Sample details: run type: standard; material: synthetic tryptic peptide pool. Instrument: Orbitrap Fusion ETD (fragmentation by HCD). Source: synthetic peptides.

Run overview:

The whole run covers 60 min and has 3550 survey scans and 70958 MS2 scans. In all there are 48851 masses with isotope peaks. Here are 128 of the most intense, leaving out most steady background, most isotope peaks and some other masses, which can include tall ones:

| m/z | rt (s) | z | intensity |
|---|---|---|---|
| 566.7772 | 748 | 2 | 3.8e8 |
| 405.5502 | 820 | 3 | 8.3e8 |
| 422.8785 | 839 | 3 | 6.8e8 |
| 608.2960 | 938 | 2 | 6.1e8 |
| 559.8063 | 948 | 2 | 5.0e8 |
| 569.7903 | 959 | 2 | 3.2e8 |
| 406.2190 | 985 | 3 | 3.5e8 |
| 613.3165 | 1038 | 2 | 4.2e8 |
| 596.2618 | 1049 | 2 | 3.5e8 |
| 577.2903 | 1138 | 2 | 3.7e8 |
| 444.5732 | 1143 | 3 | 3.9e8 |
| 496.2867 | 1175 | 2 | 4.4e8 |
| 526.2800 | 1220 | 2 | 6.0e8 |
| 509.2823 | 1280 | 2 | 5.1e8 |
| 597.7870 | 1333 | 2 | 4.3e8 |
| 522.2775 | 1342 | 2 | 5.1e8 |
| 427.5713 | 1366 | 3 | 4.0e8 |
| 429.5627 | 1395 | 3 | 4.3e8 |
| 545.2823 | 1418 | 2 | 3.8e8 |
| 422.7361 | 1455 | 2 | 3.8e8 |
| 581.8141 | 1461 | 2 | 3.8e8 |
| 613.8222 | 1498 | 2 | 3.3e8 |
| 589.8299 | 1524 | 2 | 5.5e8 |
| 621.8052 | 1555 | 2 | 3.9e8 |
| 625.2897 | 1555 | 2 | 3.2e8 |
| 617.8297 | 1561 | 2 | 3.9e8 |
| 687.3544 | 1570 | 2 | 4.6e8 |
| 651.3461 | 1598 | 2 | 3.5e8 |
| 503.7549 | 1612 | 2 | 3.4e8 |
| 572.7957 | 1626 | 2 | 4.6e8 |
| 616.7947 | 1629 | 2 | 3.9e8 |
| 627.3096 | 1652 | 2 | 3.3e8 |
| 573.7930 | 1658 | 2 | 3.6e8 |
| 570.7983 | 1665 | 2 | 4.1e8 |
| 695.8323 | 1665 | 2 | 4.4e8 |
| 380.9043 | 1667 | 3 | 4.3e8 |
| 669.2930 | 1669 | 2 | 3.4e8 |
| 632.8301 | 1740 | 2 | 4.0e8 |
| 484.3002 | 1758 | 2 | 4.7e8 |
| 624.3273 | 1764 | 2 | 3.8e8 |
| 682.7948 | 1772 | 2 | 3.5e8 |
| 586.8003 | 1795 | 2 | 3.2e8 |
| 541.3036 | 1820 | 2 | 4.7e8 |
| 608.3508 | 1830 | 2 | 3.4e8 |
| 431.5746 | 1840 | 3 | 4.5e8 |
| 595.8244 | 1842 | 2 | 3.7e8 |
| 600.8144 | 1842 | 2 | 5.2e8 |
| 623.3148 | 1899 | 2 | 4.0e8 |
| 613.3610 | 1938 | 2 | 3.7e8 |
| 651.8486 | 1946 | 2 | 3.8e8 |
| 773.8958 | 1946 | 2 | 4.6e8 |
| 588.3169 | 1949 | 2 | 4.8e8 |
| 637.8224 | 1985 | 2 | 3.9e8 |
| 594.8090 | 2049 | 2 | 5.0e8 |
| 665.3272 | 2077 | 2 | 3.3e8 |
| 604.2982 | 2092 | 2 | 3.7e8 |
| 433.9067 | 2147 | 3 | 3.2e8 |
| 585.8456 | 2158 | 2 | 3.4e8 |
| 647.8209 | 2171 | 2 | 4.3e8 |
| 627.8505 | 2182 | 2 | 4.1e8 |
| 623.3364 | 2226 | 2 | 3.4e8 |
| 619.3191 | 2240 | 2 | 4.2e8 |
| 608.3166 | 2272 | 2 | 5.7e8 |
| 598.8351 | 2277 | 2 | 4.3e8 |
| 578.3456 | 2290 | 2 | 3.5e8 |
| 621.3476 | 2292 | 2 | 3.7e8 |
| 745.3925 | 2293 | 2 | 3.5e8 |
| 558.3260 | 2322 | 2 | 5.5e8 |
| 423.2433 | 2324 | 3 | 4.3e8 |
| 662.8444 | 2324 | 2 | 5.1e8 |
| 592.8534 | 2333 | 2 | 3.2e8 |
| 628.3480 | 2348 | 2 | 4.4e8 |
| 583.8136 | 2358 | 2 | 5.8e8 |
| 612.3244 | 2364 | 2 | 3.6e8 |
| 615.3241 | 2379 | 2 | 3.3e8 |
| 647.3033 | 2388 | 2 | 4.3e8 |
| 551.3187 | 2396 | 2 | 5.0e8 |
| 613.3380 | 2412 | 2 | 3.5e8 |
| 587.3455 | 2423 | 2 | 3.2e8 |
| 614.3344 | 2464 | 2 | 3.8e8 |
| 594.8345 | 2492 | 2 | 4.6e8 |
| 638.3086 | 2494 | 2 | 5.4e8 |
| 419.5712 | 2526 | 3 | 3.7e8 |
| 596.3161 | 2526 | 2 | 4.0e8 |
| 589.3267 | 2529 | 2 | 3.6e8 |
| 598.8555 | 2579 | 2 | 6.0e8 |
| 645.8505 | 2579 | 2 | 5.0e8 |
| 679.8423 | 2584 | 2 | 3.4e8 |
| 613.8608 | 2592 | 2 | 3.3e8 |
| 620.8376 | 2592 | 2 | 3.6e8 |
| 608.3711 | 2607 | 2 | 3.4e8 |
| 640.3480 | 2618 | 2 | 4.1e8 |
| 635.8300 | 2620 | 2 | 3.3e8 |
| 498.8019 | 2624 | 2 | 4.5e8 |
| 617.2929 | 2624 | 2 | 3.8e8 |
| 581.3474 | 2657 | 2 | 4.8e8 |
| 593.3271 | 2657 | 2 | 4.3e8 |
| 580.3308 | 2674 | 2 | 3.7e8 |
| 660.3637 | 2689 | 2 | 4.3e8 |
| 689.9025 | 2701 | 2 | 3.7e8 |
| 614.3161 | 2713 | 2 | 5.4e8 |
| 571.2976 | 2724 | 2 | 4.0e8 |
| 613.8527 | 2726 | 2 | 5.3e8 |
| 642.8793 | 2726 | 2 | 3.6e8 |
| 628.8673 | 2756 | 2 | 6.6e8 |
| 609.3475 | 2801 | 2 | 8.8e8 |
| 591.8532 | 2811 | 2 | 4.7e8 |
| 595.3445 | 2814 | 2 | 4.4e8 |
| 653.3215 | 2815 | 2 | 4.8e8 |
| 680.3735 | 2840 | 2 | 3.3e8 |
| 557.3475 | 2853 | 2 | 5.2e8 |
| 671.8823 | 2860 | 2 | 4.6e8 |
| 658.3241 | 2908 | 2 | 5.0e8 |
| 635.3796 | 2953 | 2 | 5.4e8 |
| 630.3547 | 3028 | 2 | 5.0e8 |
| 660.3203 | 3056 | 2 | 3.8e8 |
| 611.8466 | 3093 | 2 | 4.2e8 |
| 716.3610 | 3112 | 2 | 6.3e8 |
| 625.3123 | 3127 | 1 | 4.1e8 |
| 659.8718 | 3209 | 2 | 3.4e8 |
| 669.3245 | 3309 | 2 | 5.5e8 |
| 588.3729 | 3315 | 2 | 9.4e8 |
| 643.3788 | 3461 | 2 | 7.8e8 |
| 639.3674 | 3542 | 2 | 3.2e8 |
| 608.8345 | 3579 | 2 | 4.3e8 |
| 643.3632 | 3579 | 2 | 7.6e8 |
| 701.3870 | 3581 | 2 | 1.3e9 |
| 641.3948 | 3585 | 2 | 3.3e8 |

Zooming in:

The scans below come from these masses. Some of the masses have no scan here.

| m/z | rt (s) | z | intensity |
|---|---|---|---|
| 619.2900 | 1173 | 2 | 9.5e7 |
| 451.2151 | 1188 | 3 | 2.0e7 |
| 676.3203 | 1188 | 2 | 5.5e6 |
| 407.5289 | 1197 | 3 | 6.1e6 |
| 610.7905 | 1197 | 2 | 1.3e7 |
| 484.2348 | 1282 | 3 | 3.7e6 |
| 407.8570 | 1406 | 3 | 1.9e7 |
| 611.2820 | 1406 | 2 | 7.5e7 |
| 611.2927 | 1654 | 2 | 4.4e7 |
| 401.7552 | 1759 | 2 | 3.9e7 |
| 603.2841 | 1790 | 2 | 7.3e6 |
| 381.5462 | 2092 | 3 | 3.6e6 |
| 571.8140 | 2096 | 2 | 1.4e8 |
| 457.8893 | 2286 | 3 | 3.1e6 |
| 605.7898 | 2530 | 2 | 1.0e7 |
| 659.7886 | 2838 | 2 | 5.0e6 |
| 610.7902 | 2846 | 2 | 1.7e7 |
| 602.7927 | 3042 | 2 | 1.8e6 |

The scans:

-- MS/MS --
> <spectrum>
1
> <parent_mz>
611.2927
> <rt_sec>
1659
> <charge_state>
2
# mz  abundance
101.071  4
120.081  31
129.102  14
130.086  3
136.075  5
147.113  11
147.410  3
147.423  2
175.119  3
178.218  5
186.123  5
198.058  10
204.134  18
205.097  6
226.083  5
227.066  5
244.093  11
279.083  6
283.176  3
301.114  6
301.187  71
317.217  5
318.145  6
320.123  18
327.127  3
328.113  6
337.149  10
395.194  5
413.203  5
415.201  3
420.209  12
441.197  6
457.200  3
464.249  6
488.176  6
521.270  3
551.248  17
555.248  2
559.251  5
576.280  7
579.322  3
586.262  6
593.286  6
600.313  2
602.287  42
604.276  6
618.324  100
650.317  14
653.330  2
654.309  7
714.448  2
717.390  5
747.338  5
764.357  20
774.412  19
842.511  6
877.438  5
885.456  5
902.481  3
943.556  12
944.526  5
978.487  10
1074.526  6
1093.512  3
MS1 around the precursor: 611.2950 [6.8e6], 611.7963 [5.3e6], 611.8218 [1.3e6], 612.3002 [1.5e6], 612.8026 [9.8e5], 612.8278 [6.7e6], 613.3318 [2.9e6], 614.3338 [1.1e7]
Rank 1: QDTLNVMSEGK
Confidence: 99%
Close rivals: none
Annotated peaks: a1 (101.071); y1-H2O (129.102); y1-NH3 (130.086); y1 (147.113); y2-H2O (186.123); y2 (204.134); b2-H2O (226.083); b2-NH3 (227.066); b2 (244.093); VMS internal (318.145); b3-H2O (327.127); b3-NH3 (328.113); y4 (420.209); b4-NH3 (441.197); y5 (551.248); precursor-H2O++ (602.287); y6 (650.317); b6-H2O (653.330); b6-NH3 (654.309); y7-NH3 (747.338); y7 (764.357); y8 (877.438); y9 (978.487); y10 (1093.512)

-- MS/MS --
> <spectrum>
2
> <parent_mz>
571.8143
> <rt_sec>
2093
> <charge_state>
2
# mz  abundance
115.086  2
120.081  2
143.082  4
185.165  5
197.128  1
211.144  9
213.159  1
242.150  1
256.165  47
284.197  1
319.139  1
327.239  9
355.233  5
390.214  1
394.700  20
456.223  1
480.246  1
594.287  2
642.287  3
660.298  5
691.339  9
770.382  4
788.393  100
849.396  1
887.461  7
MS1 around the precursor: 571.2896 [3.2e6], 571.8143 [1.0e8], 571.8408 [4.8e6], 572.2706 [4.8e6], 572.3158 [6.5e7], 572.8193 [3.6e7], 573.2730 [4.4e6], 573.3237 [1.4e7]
Rank 1: AALVPPNFGEK
Confidence: 99%
Close rivals: none
Annotated peaks: a2 (115.086); immonium F (120.081); b2 (143.082); LV-CO internal (185.165); VP internal (197.128); LV internal (213.159); b3 (256.165); ALV internal (284.197); NFG internal (319.139); a4 (327.239); b4 (355.233); y7++ (394.700); PPNF internal (456.223); y4 (480.246); y5 (594.287); PPNFGE internal (642.287); y6 (691.339); y7-H2O (770.382); y7 (788.393); y8 (887.461)

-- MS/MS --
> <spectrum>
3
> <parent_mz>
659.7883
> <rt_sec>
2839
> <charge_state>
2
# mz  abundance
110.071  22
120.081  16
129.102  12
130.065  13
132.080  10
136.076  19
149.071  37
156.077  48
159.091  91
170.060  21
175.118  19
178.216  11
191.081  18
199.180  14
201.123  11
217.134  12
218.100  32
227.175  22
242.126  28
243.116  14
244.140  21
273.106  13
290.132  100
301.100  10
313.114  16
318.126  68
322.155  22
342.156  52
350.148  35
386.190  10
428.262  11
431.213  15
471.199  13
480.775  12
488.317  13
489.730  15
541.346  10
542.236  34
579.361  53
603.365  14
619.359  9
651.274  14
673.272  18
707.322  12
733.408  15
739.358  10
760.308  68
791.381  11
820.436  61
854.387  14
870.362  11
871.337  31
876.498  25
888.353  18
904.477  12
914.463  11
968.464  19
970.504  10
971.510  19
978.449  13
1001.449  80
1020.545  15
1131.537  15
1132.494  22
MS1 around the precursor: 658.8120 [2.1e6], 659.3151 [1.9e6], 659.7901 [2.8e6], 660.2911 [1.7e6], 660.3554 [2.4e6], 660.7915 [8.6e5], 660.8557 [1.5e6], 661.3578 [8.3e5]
Rank 1: WMLQSMAEWH
Confidence: 99%
Close rivals: none
Annotated peaks: immonium H (110.071); y1 (156.077); immonium W (159.091); a2 (290.132); b2 (318.126); y2 (342.156); b3 (431.213); y3 (471.199); y4 (542.236); precursor-NH3++ (651.274); y5 (673.272); y6 (760.308); y7-H2O (870.362); y7-NH3 (871.337); y8 (1001.449); y9 (1132.494)

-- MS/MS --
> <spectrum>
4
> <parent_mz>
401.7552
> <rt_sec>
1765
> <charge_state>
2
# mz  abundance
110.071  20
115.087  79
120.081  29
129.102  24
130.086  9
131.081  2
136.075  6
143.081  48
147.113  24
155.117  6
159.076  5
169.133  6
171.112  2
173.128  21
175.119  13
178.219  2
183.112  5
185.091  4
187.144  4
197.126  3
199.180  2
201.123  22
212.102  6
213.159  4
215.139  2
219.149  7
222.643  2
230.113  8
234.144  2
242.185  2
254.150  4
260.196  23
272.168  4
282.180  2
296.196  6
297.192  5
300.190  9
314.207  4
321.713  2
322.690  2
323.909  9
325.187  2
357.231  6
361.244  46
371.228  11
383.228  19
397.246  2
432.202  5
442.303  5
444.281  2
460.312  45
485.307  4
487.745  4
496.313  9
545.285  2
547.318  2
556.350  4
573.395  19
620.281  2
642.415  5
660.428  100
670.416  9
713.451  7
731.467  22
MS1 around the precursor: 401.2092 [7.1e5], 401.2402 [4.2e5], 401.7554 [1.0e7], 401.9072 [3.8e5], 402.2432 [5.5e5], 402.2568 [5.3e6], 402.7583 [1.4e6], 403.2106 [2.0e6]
Rank 1: no confident match

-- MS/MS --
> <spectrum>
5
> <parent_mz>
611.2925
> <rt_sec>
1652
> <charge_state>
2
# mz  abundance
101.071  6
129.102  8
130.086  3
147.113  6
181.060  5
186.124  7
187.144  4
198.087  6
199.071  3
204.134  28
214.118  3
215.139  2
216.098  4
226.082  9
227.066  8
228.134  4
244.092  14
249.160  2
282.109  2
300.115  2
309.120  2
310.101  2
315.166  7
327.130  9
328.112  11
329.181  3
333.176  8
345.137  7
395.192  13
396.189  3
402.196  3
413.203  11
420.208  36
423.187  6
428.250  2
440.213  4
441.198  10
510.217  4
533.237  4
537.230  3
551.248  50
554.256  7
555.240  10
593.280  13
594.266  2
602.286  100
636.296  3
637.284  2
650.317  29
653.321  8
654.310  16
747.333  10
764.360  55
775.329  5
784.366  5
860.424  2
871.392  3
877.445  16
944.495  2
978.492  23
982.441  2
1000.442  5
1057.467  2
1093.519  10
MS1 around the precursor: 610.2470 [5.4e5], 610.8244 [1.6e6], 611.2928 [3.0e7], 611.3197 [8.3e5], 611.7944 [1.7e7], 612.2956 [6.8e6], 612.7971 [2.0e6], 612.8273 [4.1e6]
The same precursor as scan 1 and at about the same time. Recurring here: that scan's y2, y4, y5, y6, y7, y8, y9 and y10.
Rank 1: QDTLNVMSEGK
Confidence: 99%
Close rivals: none
Annotated peaks: a1 (101.071); y1-H2O (129.102); y1-NH3 (130.086); y1 (147.113); y2-H2O (186.124); TL-CO internal (187.144); y2 (204.134); NV internal (214.118); TL internal (215.139); a2 (216.098); b2-H2O (226.082); b2-NH3 (227.066); LN internal (228.134); b2 (244.092); y3-H2O (315.166); b3-H2O (327.130); b3-NH3 (328.112); TLN internal (329.181); y3 (333.176); b3 (345.137); y4-H2O (402.196); y4 (420.208); TLNV internal (428.250); b4-H2O (440.213); b4-NH3 (441.198); y5-H2O (533.237); y5 (551.248); b5-H2O (554.256); b5-NH3 (555.240); precursor-H2O++ (602.286); y6 (650.317); b6-H2O (653.321); b6-NH3 (654.310); y7-NH3 (747.333); y7 (764.360); b7-H2O (784.366); y8-NH3 (860.424); b8-H2O (871.392); y8 (877.445); y9 (978.492); b9-H2O (1000.442); b10-H2O (1057.467); y10 (1093.519)

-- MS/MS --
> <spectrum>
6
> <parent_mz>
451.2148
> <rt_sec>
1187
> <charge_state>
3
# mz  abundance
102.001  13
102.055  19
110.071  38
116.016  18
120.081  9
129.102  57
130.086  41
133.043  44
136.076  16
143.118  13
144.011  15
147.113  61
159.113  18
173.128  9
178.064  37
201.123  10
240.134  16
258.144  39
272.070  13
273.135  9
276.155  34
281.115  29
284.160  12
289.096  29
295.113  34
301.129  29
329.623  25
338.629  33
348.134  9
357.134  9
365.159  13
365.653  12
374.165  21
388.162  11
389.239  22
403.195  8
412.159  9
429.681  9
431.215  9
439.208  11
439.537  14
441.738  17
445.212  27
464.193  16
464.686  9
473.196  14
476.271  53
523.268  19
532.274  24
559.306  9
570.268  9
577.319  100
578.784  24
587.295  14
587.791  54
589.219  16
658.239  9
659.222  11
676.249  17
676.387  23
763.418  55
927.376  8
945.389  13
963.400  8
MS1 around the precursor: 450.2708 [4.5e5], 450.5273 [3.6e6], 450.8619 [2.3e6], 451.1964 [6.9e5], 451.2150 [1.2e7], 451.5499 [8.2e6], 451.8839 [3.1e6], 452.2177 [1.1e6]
Rank 1: C[Carbamidomethyl]QYHSVTSLEK
Confidence: 99%
Close rivals: none
Annotated peaks: immonium E (102.055); immonium H (110.071); y1-H2O (129.102); y1-NH3 (130.086); a1 (133.043); immonium Y (136.076); y1 (147.113); VT-CO internal (173.128); VT internal (201.123); y2-H2O (258.144); b2-NH3 (272.070); YH-CO internal (273.135); y2 (276.155); b2 (289.096); b4++ (295.113); YH internal (301.129); b5-H2O++ (329.623); b5++ (338.629); b6++ (388.162); y3 (389.239); b7-H2O++ (429.681); TSLE internal (431.215); y8-H2O++ (441.738); precursor-H2O+++ (445.212); b8-H2O++ (473.196); y4 (476.271); y9-H2O++ (523.268); y9++ (532.274); y5-H2O (559.306); y5 (577.319); y10-H2O++ (587.295); y10-NH3++ (587.791); b4 (589.219); b5-H2O (658.239); b5-NH3 (659.222); b5 (676.249); y6 (676.387); y7 (763.418); b8-H2O (945.389); b8 (963.400)

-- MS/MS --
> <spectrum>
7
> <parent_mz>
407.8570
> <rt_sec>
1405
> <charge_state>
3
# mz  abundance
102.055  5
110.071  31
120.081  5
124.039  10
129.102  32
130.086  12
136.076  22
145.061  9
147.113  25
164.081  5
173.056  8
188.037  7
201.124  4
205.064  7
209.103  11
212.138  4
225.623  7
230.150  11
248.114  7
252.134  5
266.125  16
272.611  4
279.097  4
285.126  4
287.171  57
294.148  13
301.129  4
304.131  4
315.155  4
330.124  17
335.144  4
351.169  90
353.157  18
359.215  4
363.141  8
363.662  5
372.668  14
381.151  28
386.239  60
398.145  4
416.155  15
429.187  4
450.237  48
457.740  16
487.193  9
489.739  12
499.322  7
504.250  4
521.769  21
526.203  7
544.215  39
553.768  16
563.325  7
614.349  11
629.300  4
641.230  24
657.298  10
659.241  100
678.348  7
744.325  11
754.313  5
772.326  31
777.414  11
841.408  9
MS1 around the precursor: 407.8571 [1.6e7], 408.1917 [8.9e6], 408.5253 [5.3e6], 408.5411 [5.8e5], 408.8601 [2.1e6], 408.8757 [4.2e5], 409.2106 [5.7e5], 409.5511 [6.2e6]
Rank 1: N[Deamidated]GAHYDIVGM[Oxidation]K
Confidence: 99%
Close rivals: none
Annotated peaks: immonium H (110.071); y1-H2O (129.102); y1-NH3 (130.086); immonium Y (136.076); a2 (145.061); y1 (147.113); b2 (173.056); GM[Oxidation] internal (205.064); AH internal (209.103); y4++ (225.623); y2-CH4SO (230.150); GAH internal (266.125); b5++ (272.611); YD internal (279.097); y3-CH4SO (287.171); y2 (294.148); HY internal (301.129); VGM[Oxidation] internal (304.131); b6++ (330.124); y3 (351.169); a4 (353.157); b4-H2O (363.141); b4 (381.151); y4-CH4SO (386.239); HYD internal (416.155); GAHY internal (429.187); y4 (450.237); y8-CH4SO++ (457.740); AHYD internal (487.193); y8++ (489.739); y5-CH4SO (499.322); y10-CH4SO++ (521.769); b5-H2O (526.203); b5 (544.215); y10++ (553.768); y5 (563.325); y6-CH4SO (614.349); b6-H2O (641.230); b6 (659.241); y6 (678.348); a7 (744.325); b7-H2O (754.313); b7 (772.326); y7-CH4SO (777.414); y7 (841.408)

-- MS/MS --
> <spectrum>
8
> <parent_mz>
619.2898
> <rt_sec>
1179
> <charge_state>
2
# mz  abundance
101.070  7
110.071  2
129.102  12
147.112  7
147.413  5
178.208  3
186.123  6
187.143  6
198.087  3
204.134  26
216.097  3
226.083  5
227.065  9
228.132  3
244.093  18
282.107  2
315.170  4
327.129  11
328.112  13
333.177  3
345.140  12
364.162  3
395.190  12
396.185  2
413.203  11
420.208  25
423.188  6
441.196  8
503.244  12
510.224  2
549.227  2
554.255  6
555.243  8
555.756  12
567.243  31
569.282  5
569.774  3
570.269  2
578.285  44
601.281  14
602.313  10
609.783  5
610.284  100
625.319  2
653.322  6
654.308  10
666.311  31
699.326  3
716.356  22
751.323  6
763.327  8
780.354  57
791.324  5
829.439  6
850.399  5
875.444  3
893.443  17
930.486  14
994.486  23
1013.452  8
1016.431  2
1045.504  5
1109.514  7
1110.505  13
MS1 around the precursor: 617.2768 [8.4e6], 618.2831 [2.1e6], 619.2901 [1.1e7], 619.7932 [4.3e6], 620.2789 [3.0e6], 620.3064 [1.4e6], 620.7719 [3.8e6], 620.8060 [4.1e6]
Against scan 1, the neutral mass is about 15.99 Da heavier. Recurring here: scan 1's b2, y1, y2 and y4. Moved by the same mass: that scan's y5 to 567.243, y6 to 666.311, y7 to 780.354, y8 to 893.443, y9 to 994.486.
Rank 1: QDTLNVM[Oxidation]SEGK
Confidence: 99%
Close rivals: none
Annotated peaks: a1 (101.070); y1-H2O (129.102); y1 (147.112); y2-H2O (186.123); y2 (204.134); a2 (216.097); b2-H2O (226.083); b2-NH3 (227.065); LN internal (228.132); b2 (244.093); y3-H2O (315.170); b3-H2O (327.129); b3-NH3 (328.112); y3 (333.177); b3 (345.140); y4 (420.208); b4-NH3 (441.196); y5-CH4SO (503.244); y5-H2O (549.227); b5-H2O (554.255); y5 (567.243); y6-CH4SO (602.313); precursor-H2O++ (610.284); b6-H2O (653.322); b6-NH3 (654.308); y6 (666.311); y7-CH4SO (716.356); y7-NH3 (763.327); y7 (780.354); y8-CH4SO (829.439); y8 (893.443); y9-CH4SO (930.486); y9 (994.486); b9-H2O (1016.431); y10-CH4SO (1045.504); y10 (1109.514)

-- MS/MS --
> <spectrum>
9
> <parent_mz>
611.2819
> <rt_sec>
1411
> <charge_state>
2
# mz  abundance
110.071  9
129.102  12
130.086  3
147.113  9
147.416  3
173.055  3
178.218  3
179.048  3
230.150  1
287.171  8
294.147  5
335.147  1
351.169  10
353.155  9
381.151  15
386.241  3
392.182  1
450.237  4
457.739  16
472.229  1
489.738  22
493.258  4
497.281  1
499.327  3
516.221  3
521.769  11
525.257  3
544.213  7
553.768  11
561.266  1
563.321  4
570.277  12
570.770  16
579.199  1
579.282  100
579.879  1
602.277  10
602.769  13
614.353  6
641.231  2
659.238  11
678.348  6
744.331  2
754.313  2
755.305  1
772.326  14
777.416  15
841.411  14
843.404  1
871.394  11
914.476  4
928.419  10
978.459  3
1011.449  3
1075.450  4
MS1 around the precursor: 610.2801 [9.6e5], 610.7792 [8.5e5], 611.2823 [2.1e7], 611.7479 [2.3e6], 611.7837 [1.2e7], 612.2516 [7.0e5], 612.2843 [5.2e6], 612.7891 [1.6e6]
The same neutral mass as scan 7, in a different charge state and at about the same time. Recurring here: scan 7's y2, y3, y4, y5, y6, y7, y8++ and y10++.
Rank 1: N[Deamidated]GAHYDIVGM[Oxidation]K
Confidence: 99%
Close rivals: none
Annotated peaks: immonium H (110.071); y1-H2O (129.102); y1-NH3 (130.086); y1 (147.113); b2 (173.055); y2-CH4SO (230.150); y3-CH4SO (287.171); y2 (294.147); y3 (351.169); a4 (353.155); b4 (381.151); y4-CH4SO (386.241); YDI internal (392.182); y4 (450.237); y8-CH4SO++ (457.739); y8++ (489.738); y9-CH4SO++ (493.258); y5-CH4SO (499.327); a5 (516.221); y10-CH4SO++ (521.769); y9++ (525.257); b5 (544.213); y10++ (553.768); y5 (563.321); precursor-CH4SO++ (579.282); precursor-H2O++ (602.277); precursor-NH3++ (602.769); y6-CH4SO (614.353); b6-H2O (641.231); b6 (659.238); y6 (678.348); a7 (744.331); b7-H2O (754.313); b7-NH3 (755.305); b7 (772.326); y7-CH4SO (777.416); y7 (841.411); a8 (843.404); b8 (871.394); y8-CH4SO (914.476); b9 (928.419); b10-CH4SO (1011.449); b10 (1075.450)

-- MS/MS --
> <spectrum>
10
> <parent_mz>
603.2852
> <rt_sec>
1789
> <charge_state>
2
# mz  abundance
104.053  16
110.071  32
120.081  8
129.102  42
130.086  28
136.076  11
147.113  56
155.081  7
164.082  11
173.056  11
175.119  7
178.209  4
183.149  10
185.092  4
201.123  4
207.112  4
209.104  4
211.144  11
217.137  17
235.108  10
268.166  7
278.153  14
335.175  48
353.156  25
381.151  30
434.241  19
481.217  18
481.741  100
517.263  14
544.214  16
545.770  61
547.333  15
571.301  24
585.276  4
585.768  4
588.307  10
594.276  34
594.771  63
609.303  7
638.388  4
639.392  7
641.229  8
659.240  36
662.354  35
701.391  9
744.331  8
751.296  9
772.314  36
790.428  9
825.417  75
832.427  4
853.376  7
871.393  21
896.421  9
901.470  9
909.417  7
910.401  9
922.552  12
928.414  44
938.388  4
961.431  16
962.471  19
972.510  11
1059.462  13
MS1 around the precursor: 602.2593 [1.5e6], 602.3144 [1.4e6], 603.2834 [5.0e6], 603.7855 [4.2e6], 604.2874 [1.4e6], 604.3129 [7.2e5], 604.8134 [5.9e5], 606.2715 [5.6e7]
Compared with scan 7, this peptide measures about 15.99 Da lighter. Shared peaks include that scan's b2, b4, b5, b6 and y1. Moved by the same mass: that scan's y2 to 278.153, y3 to 335.175, y4 to 434.241, y6 to 662.354, y7 to 825.417.
Rank 1: N[Deamidated]GAHYDIVGMK
Confidence: 99%
Close rivals: none
Annotated peaks: immonium M (104.053); immonium H (110.071); y1-H2O (129.102); y1-NH3 (130.086); immonium Y (136.076); y1 (147.113); b2 (173.056); AH internal (209.104); y2 (278.153); y3 (335.175); a4 (353.156); b4 (381.151); y4 (434.241); y8++ (481.741); y9++ (517.263); b5 (544.214); y10++ (545.770); precursor-H2O++ (594.276); precursor-NH3++ (594.771); b6-H2O (641.229); b6 (659.240); y6 (662.354); y7 (825.417); b8-H2O (853.376); b8 (871.393); b9-H2O (910.401); b9 (928.414); y8 (962.471); b10 (1059.462)

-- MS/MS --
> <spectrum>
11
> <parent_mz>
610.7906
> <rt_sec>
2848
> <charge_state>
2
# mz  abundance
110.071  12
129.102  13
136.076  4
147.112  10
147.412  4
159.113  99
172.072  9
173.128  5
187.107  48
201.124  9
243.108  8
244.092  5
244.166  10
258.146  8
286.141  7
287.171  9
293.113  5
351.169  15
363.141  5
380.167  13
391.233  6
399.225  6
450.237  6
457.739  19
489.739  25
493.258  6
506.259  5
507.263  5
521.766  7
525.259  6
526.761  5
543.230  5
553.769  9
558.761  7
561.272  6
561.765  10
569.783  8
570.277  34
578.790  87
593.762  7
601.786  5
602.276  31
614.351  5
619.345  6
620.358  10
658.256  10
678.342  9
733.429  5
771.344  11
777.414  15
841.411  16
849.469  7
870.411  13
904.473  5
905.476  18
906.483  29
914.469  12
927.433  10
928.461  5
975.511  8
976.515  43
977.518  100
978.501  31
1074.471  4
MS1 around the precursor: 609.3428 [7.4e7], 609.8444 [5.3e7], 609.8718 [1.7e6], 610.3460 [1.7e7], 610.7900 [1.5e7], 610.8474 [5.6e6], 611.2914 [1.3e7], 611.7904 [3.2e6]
Against scan 7, this peptide measures about 0.98 Da lighter. Recurring here: that scan's y1, y3, y4, y6, y7, y8++ and y10++. Moved by the same mass: that scan's b2 to 172.072, b4 to 380.167, b5 to 543.230, b6 to 658.256, b7 to 771.344.
Rank 1: NGAHYDIVGM[Oxidation]K
Confidence: 99%
Close rivals: none
Annotated peaks: immonium H (110.071); y1-H2O (129.102); immonium Y (136.076); y1 (147.112); b2 (172.072); b3 (243.108); y3-CH4SO (287.171); y3 (351.169); b4-NH3 (363.141); b4 (380.167); y4 (450.237); y8-CH4SO++ (457.739); y8++ (489.739); y9-CH4SO++ (493.258); y10-CH4SO++ (521.766); y9++ (525.259); b5 (543.230); y10++ (553.769); precursor-CH4SO++ (578.790); precursor-H2O++ (601.786); precursor-NH3++ (602.276); y6-CH4SO (614.351); b6 (658.256); y6 (678.342); b7 (771.344); y7-CH4SO (777.414); y7 (841.411); b8 (870.411); y8-CH4SO (914.469); b9 (927.433); b10 (1074.471)

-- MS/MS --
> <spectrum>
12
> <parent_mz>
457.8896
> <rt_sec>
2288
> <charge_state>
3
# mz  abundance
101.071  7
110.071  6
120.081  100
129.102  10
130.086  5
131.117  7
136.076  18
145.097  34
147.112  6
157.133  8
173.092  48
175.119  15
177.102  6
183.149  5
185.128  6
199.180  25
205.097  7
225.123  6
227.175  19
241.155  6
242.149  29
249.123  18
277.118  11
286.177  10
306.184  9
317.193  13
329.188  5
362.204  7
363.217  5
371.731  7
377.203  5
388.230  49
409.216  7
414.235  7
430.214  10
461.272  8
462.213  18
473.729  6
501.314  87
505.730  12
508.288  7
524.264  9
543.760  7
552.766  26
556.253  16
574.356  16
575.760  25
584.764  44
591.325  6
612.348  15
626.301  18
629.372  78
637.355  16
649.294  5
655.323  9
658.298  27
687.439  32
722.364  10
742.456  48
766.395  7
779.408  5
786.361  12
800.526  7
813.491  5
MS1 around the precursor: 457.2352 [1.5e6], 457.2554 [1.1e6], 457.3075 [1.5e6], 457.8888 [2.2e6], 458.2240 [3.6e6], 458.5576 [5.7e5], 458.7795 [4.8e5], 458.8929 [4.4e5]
Rank 1: unidentified

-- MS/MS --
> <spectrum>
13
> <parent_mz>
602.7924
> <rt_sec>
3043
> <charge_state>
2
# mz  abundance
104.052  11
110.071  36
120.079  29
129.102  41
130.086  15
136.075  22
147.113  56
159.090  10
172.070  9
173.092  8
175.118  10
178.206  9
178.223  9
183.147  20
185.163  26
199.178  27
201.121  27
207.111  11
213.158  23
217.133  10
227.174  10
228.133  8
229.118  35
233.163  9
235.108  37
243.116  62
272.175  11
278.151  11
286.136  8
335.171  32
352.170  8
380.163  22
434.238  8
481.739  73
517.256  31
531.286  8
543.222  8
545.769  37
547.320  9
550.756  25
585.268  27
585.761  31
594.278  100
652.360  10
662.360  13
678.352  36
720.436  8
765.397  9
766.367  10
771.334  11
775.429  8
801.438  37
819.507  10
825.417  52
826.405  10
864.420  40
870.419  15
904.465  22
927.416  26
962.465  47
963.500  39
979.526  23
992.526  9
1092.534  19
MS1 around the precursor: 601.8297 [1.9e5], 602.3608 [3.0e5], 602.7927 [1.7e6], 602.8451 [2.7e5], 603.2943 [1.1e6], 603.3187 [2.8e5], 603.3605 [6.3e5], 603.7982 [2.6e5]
Compared with scan 10, the neutral mass is about 0.99 Da lighter. The peaks in common include scan 10's y3, y4, y6, y7, y8, y8++, y9++ and y10++. Shifted by that mass: that scan's b2 to 172.070, b4 to 380.163, b5 to 543.222, b8 to 870.419, b9 to 927.416.
Rank 1: NGAHYDIVGMK
Confidence: 99%
Close rivals: none
Annotated peaks: immonium M (104.052); immonium H (110.071); y1-H2O (129.102); y1-NH3 (130.086); immonium Y (136.075); y1 (147.113); b2 (172.070); IV-CO internal (185.163); DI-CO internal (201.121); IV internal (213.158); DI internal (229.118); y2 (278.151); y3 (335.171); a4 (352.170); b4 (380.163); y4 (434.238); y8++ (481.739); y9++ (517.256); b5 (543.222); y10++ (545.769); y5 (547.320); precursor-NH3++ (594.278); y6 (662.360); b7 (771.334); y7 (825.417); b8 (870.419); b9 (927.416); y8 (962.465)

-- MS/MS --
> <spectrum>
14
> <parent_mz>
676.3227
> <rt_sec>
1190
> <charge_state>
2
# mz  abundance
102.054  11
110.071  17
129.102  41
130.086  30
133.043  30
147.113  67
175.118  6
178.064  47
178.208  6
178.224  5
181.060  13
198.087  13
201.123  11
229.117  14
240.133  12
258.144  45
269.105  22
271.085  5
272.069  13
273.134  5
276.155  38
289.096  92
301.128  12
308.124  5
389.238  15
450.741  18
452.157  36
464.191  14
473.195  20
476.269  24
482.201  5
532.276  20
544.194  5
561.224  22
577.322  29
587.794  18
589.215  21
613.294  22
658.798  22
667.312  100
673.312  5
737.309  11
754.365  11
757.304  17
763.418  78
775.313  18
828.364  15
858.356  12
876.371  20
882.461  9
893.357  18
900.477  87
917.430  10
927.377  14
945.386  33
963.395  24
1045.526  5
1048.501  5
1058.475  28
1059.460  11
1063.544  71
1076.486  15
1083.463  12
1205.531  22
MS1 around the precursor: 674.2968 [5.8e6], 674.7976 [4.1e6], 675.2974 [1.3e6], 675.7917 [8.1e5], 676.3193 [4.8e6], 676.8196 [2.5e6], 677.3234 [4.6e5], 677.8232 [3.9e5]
Same neutral mass as scan 6, at another charge and at about the same time. Shared peaks include scan 6's b8, y1, y2, y3, y4, y5, y7 and y9++.
Rank 1: C[Carbamidomethyl]QYHSVTSLEK
Confidence: 90%
Close rivals: none
Annotated peaks: immonium E (102.054); immonium H (110.071); y1-H2O (129.102); y1-NH3 (130.086); a1 (133.043); y1 (147.113); VT internal (201.123); y2-H2O (258.144); b2-H2O (271.085); b2-NH3 (272.069); YH-CO internal (273.134); y2 (276.155); b2 (289.096); YH internal (301.128); y3 (389.238); y8++ (450.741); b3 (452.157); b8-H2O++ (473.195); y4 (476.269); b8++ (482.201); y9++ (532.276); a4 (561.224); y5 (577.322); y10-NH3++ (587.794); b4 (589.215); precursor-H2O++ (667.312); b6-H2O (757.304); y7 (763.418); b6 (775.313); b7-H2O (858.356); b7 (876.371); y8-H2O (882.461); y8 (900.477); b8-H2O (945.386); b8 (963.395); y9-H2O (1045.526); b9-H2O (1058.475); b9-NH3 (1059.460); y9 (1063.544); b9 (1076.486); b10 (1205.531)

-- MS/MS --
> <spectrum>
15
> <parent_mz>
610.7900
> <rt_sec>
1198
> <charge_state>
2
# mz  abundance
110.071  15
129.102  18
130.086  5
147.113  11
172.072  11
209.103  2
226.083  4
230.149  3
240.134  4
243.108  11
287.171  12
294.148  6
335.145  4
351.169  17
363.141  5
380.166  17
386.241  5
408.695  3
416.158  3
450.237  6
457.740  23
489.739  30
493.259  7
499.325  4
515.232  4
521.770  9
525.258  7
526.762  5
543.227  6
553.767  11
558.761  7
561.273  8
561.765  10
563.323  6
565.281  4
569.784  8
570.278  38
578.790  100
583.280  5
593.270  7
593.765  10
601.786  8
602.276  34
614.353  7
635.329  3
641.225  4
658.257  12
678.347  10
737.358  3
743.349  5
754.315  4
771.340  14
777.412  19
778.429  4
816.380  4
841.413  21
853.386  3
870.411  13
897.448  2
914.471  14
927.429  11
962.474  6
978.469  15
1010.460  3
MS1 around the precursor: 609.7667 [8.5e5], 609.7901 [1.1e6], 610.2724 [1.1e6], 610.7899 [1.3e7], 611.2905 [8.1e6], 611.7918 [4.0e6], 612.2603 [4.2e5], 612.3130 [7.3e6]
Same precursor as scan 11, but 28 min earlier. Shared peaks include scan 11's y1, y3, y4, y6, y7, y8++, y9++ and y10++.
Rank 1: NGAHYDIVGM[Oxidation]K
Confidence: 99%
Close rivals: none
Annotated peaks: immonium H (110.071); y1-H2O (129.102); y1-NH3 (130.086); y1 (147.113); b2 (172.072); AH internal (209.103); b3-NH3 (226.083); y2-CH4SO (230.149); b3 (243.108); y3-CH4SO (287.171); y2 (294.148); y3 (351.169); b4-NH3 (363.141); b4 (380.166); y4-CH4SO (386.241); HYD internal (416.158); y4 (450.237); y8-CH4SO++ (457.740); y8++ (489.739); y9-CH4SO++ (493.259); y5-CH4SO (499.325); a5 (515.232); y10-CH4SO++ (521.770); y9++ (525.258); b5 (543.227); y10++ (553.767); y5 (563.323); precursor-CH4SO++ (578.790); precursor-H2O++ (601.786); precursor-NH3++ (602.276); y6-CH4SO (614.353); b6-NH3 (641.225); b6 (658.257); y6 (678.347); a7 (743.349); b7-NH3 (754.315); b7 (771.340); y7-CH4SO (777.412); y7-CH4SO isotope (778.429); y7 (841.413); b8-NH3 (853.386); b8 (870.411); y8-CH4SO (914.471); b9 (927.429); y8 (978.469); b10-CH4SO (1010.460)

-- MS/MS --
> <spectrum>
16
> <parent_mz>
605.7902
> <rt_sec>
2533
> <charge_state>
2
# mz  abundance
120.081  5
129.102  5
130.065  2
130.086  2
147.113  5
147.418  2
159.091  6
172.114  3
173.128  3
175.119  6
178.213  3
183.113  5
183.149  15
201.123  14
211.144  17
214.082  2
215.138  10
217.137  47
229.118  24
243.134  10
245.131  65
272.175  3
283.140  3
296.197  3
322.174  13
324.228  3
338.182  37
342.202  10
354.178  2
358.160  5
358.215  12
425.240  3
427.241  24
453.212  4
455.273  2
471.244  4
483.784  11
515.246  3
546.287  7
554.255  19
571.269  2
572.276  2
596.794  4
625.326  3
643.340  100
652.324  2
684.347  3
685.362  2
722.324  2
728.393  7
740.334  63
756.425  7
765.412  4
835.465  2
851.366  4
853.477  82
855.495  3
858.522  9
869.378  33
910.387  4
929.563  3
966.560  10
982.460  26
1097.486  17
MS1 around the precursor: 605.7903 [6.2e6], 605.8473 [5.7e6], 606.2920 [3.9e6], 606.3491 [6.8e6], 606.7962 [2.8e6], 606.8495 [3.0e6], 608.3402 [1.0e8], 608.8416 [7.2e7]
Rank 1: LDLEWTDYR
Confidence: 99%
Close rivals: none
Annotated peaks: immonium W (159.091); y1 (175.119); a2 (201.123); b2 (229.118); y2 (338.182); b3 (342.202); DLE internal (358.160); y3 (453.212); b4 (471.244); y4 (554.255); y5-H2O (722.324); y5 (740.334); y6-H2O (851.366); y6 (869.378); y7 (982.460); y8 (1097.486)

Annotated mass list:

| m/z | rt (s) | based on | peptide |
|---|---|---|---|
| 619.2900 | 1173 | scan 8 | QDTLNVM[Oxidation]SEGK |
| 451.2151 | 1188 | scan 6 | C[Carbamidomethyl]QYHSVTSLEK |
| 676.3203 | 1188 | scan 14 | C[Carbamidomethyl]QYHSVTSLEK |
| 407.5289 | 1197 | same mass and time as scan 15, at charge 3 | NGAHYDIVGM[Oxidation]K |
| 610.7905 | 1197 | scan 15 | NGAHYDIVGM[Oxidation]K |
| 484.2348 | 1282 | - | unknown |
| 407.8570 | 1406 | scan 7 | N[Deamidated]GAHYDIVGM[Oxidation]K |
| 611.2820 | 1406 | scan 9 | N[Deamidated]GAHYDIVGM[Oxidation]K |
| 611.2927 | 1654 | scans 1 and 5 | QDTLNVMSEGK |
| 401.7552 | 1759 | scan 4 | unknown |
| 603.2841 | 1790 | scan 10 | N[Deamidated]GAHYDIVGMK |
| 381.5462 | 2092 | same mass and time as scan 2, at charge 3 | AALVPPNFGEK |
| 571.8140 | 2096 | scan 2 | AALVPPNFGEK |
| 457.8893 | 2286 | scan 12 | unknown |
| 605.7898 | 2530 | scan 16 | LDLEWTDYR |
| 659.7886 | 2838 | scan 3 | WMLQSMAEWH |
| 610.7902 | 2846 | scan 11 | NGAHYDIVGM[Oxidation]K |
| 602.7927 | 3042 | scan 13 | NGAHYDIVGMK |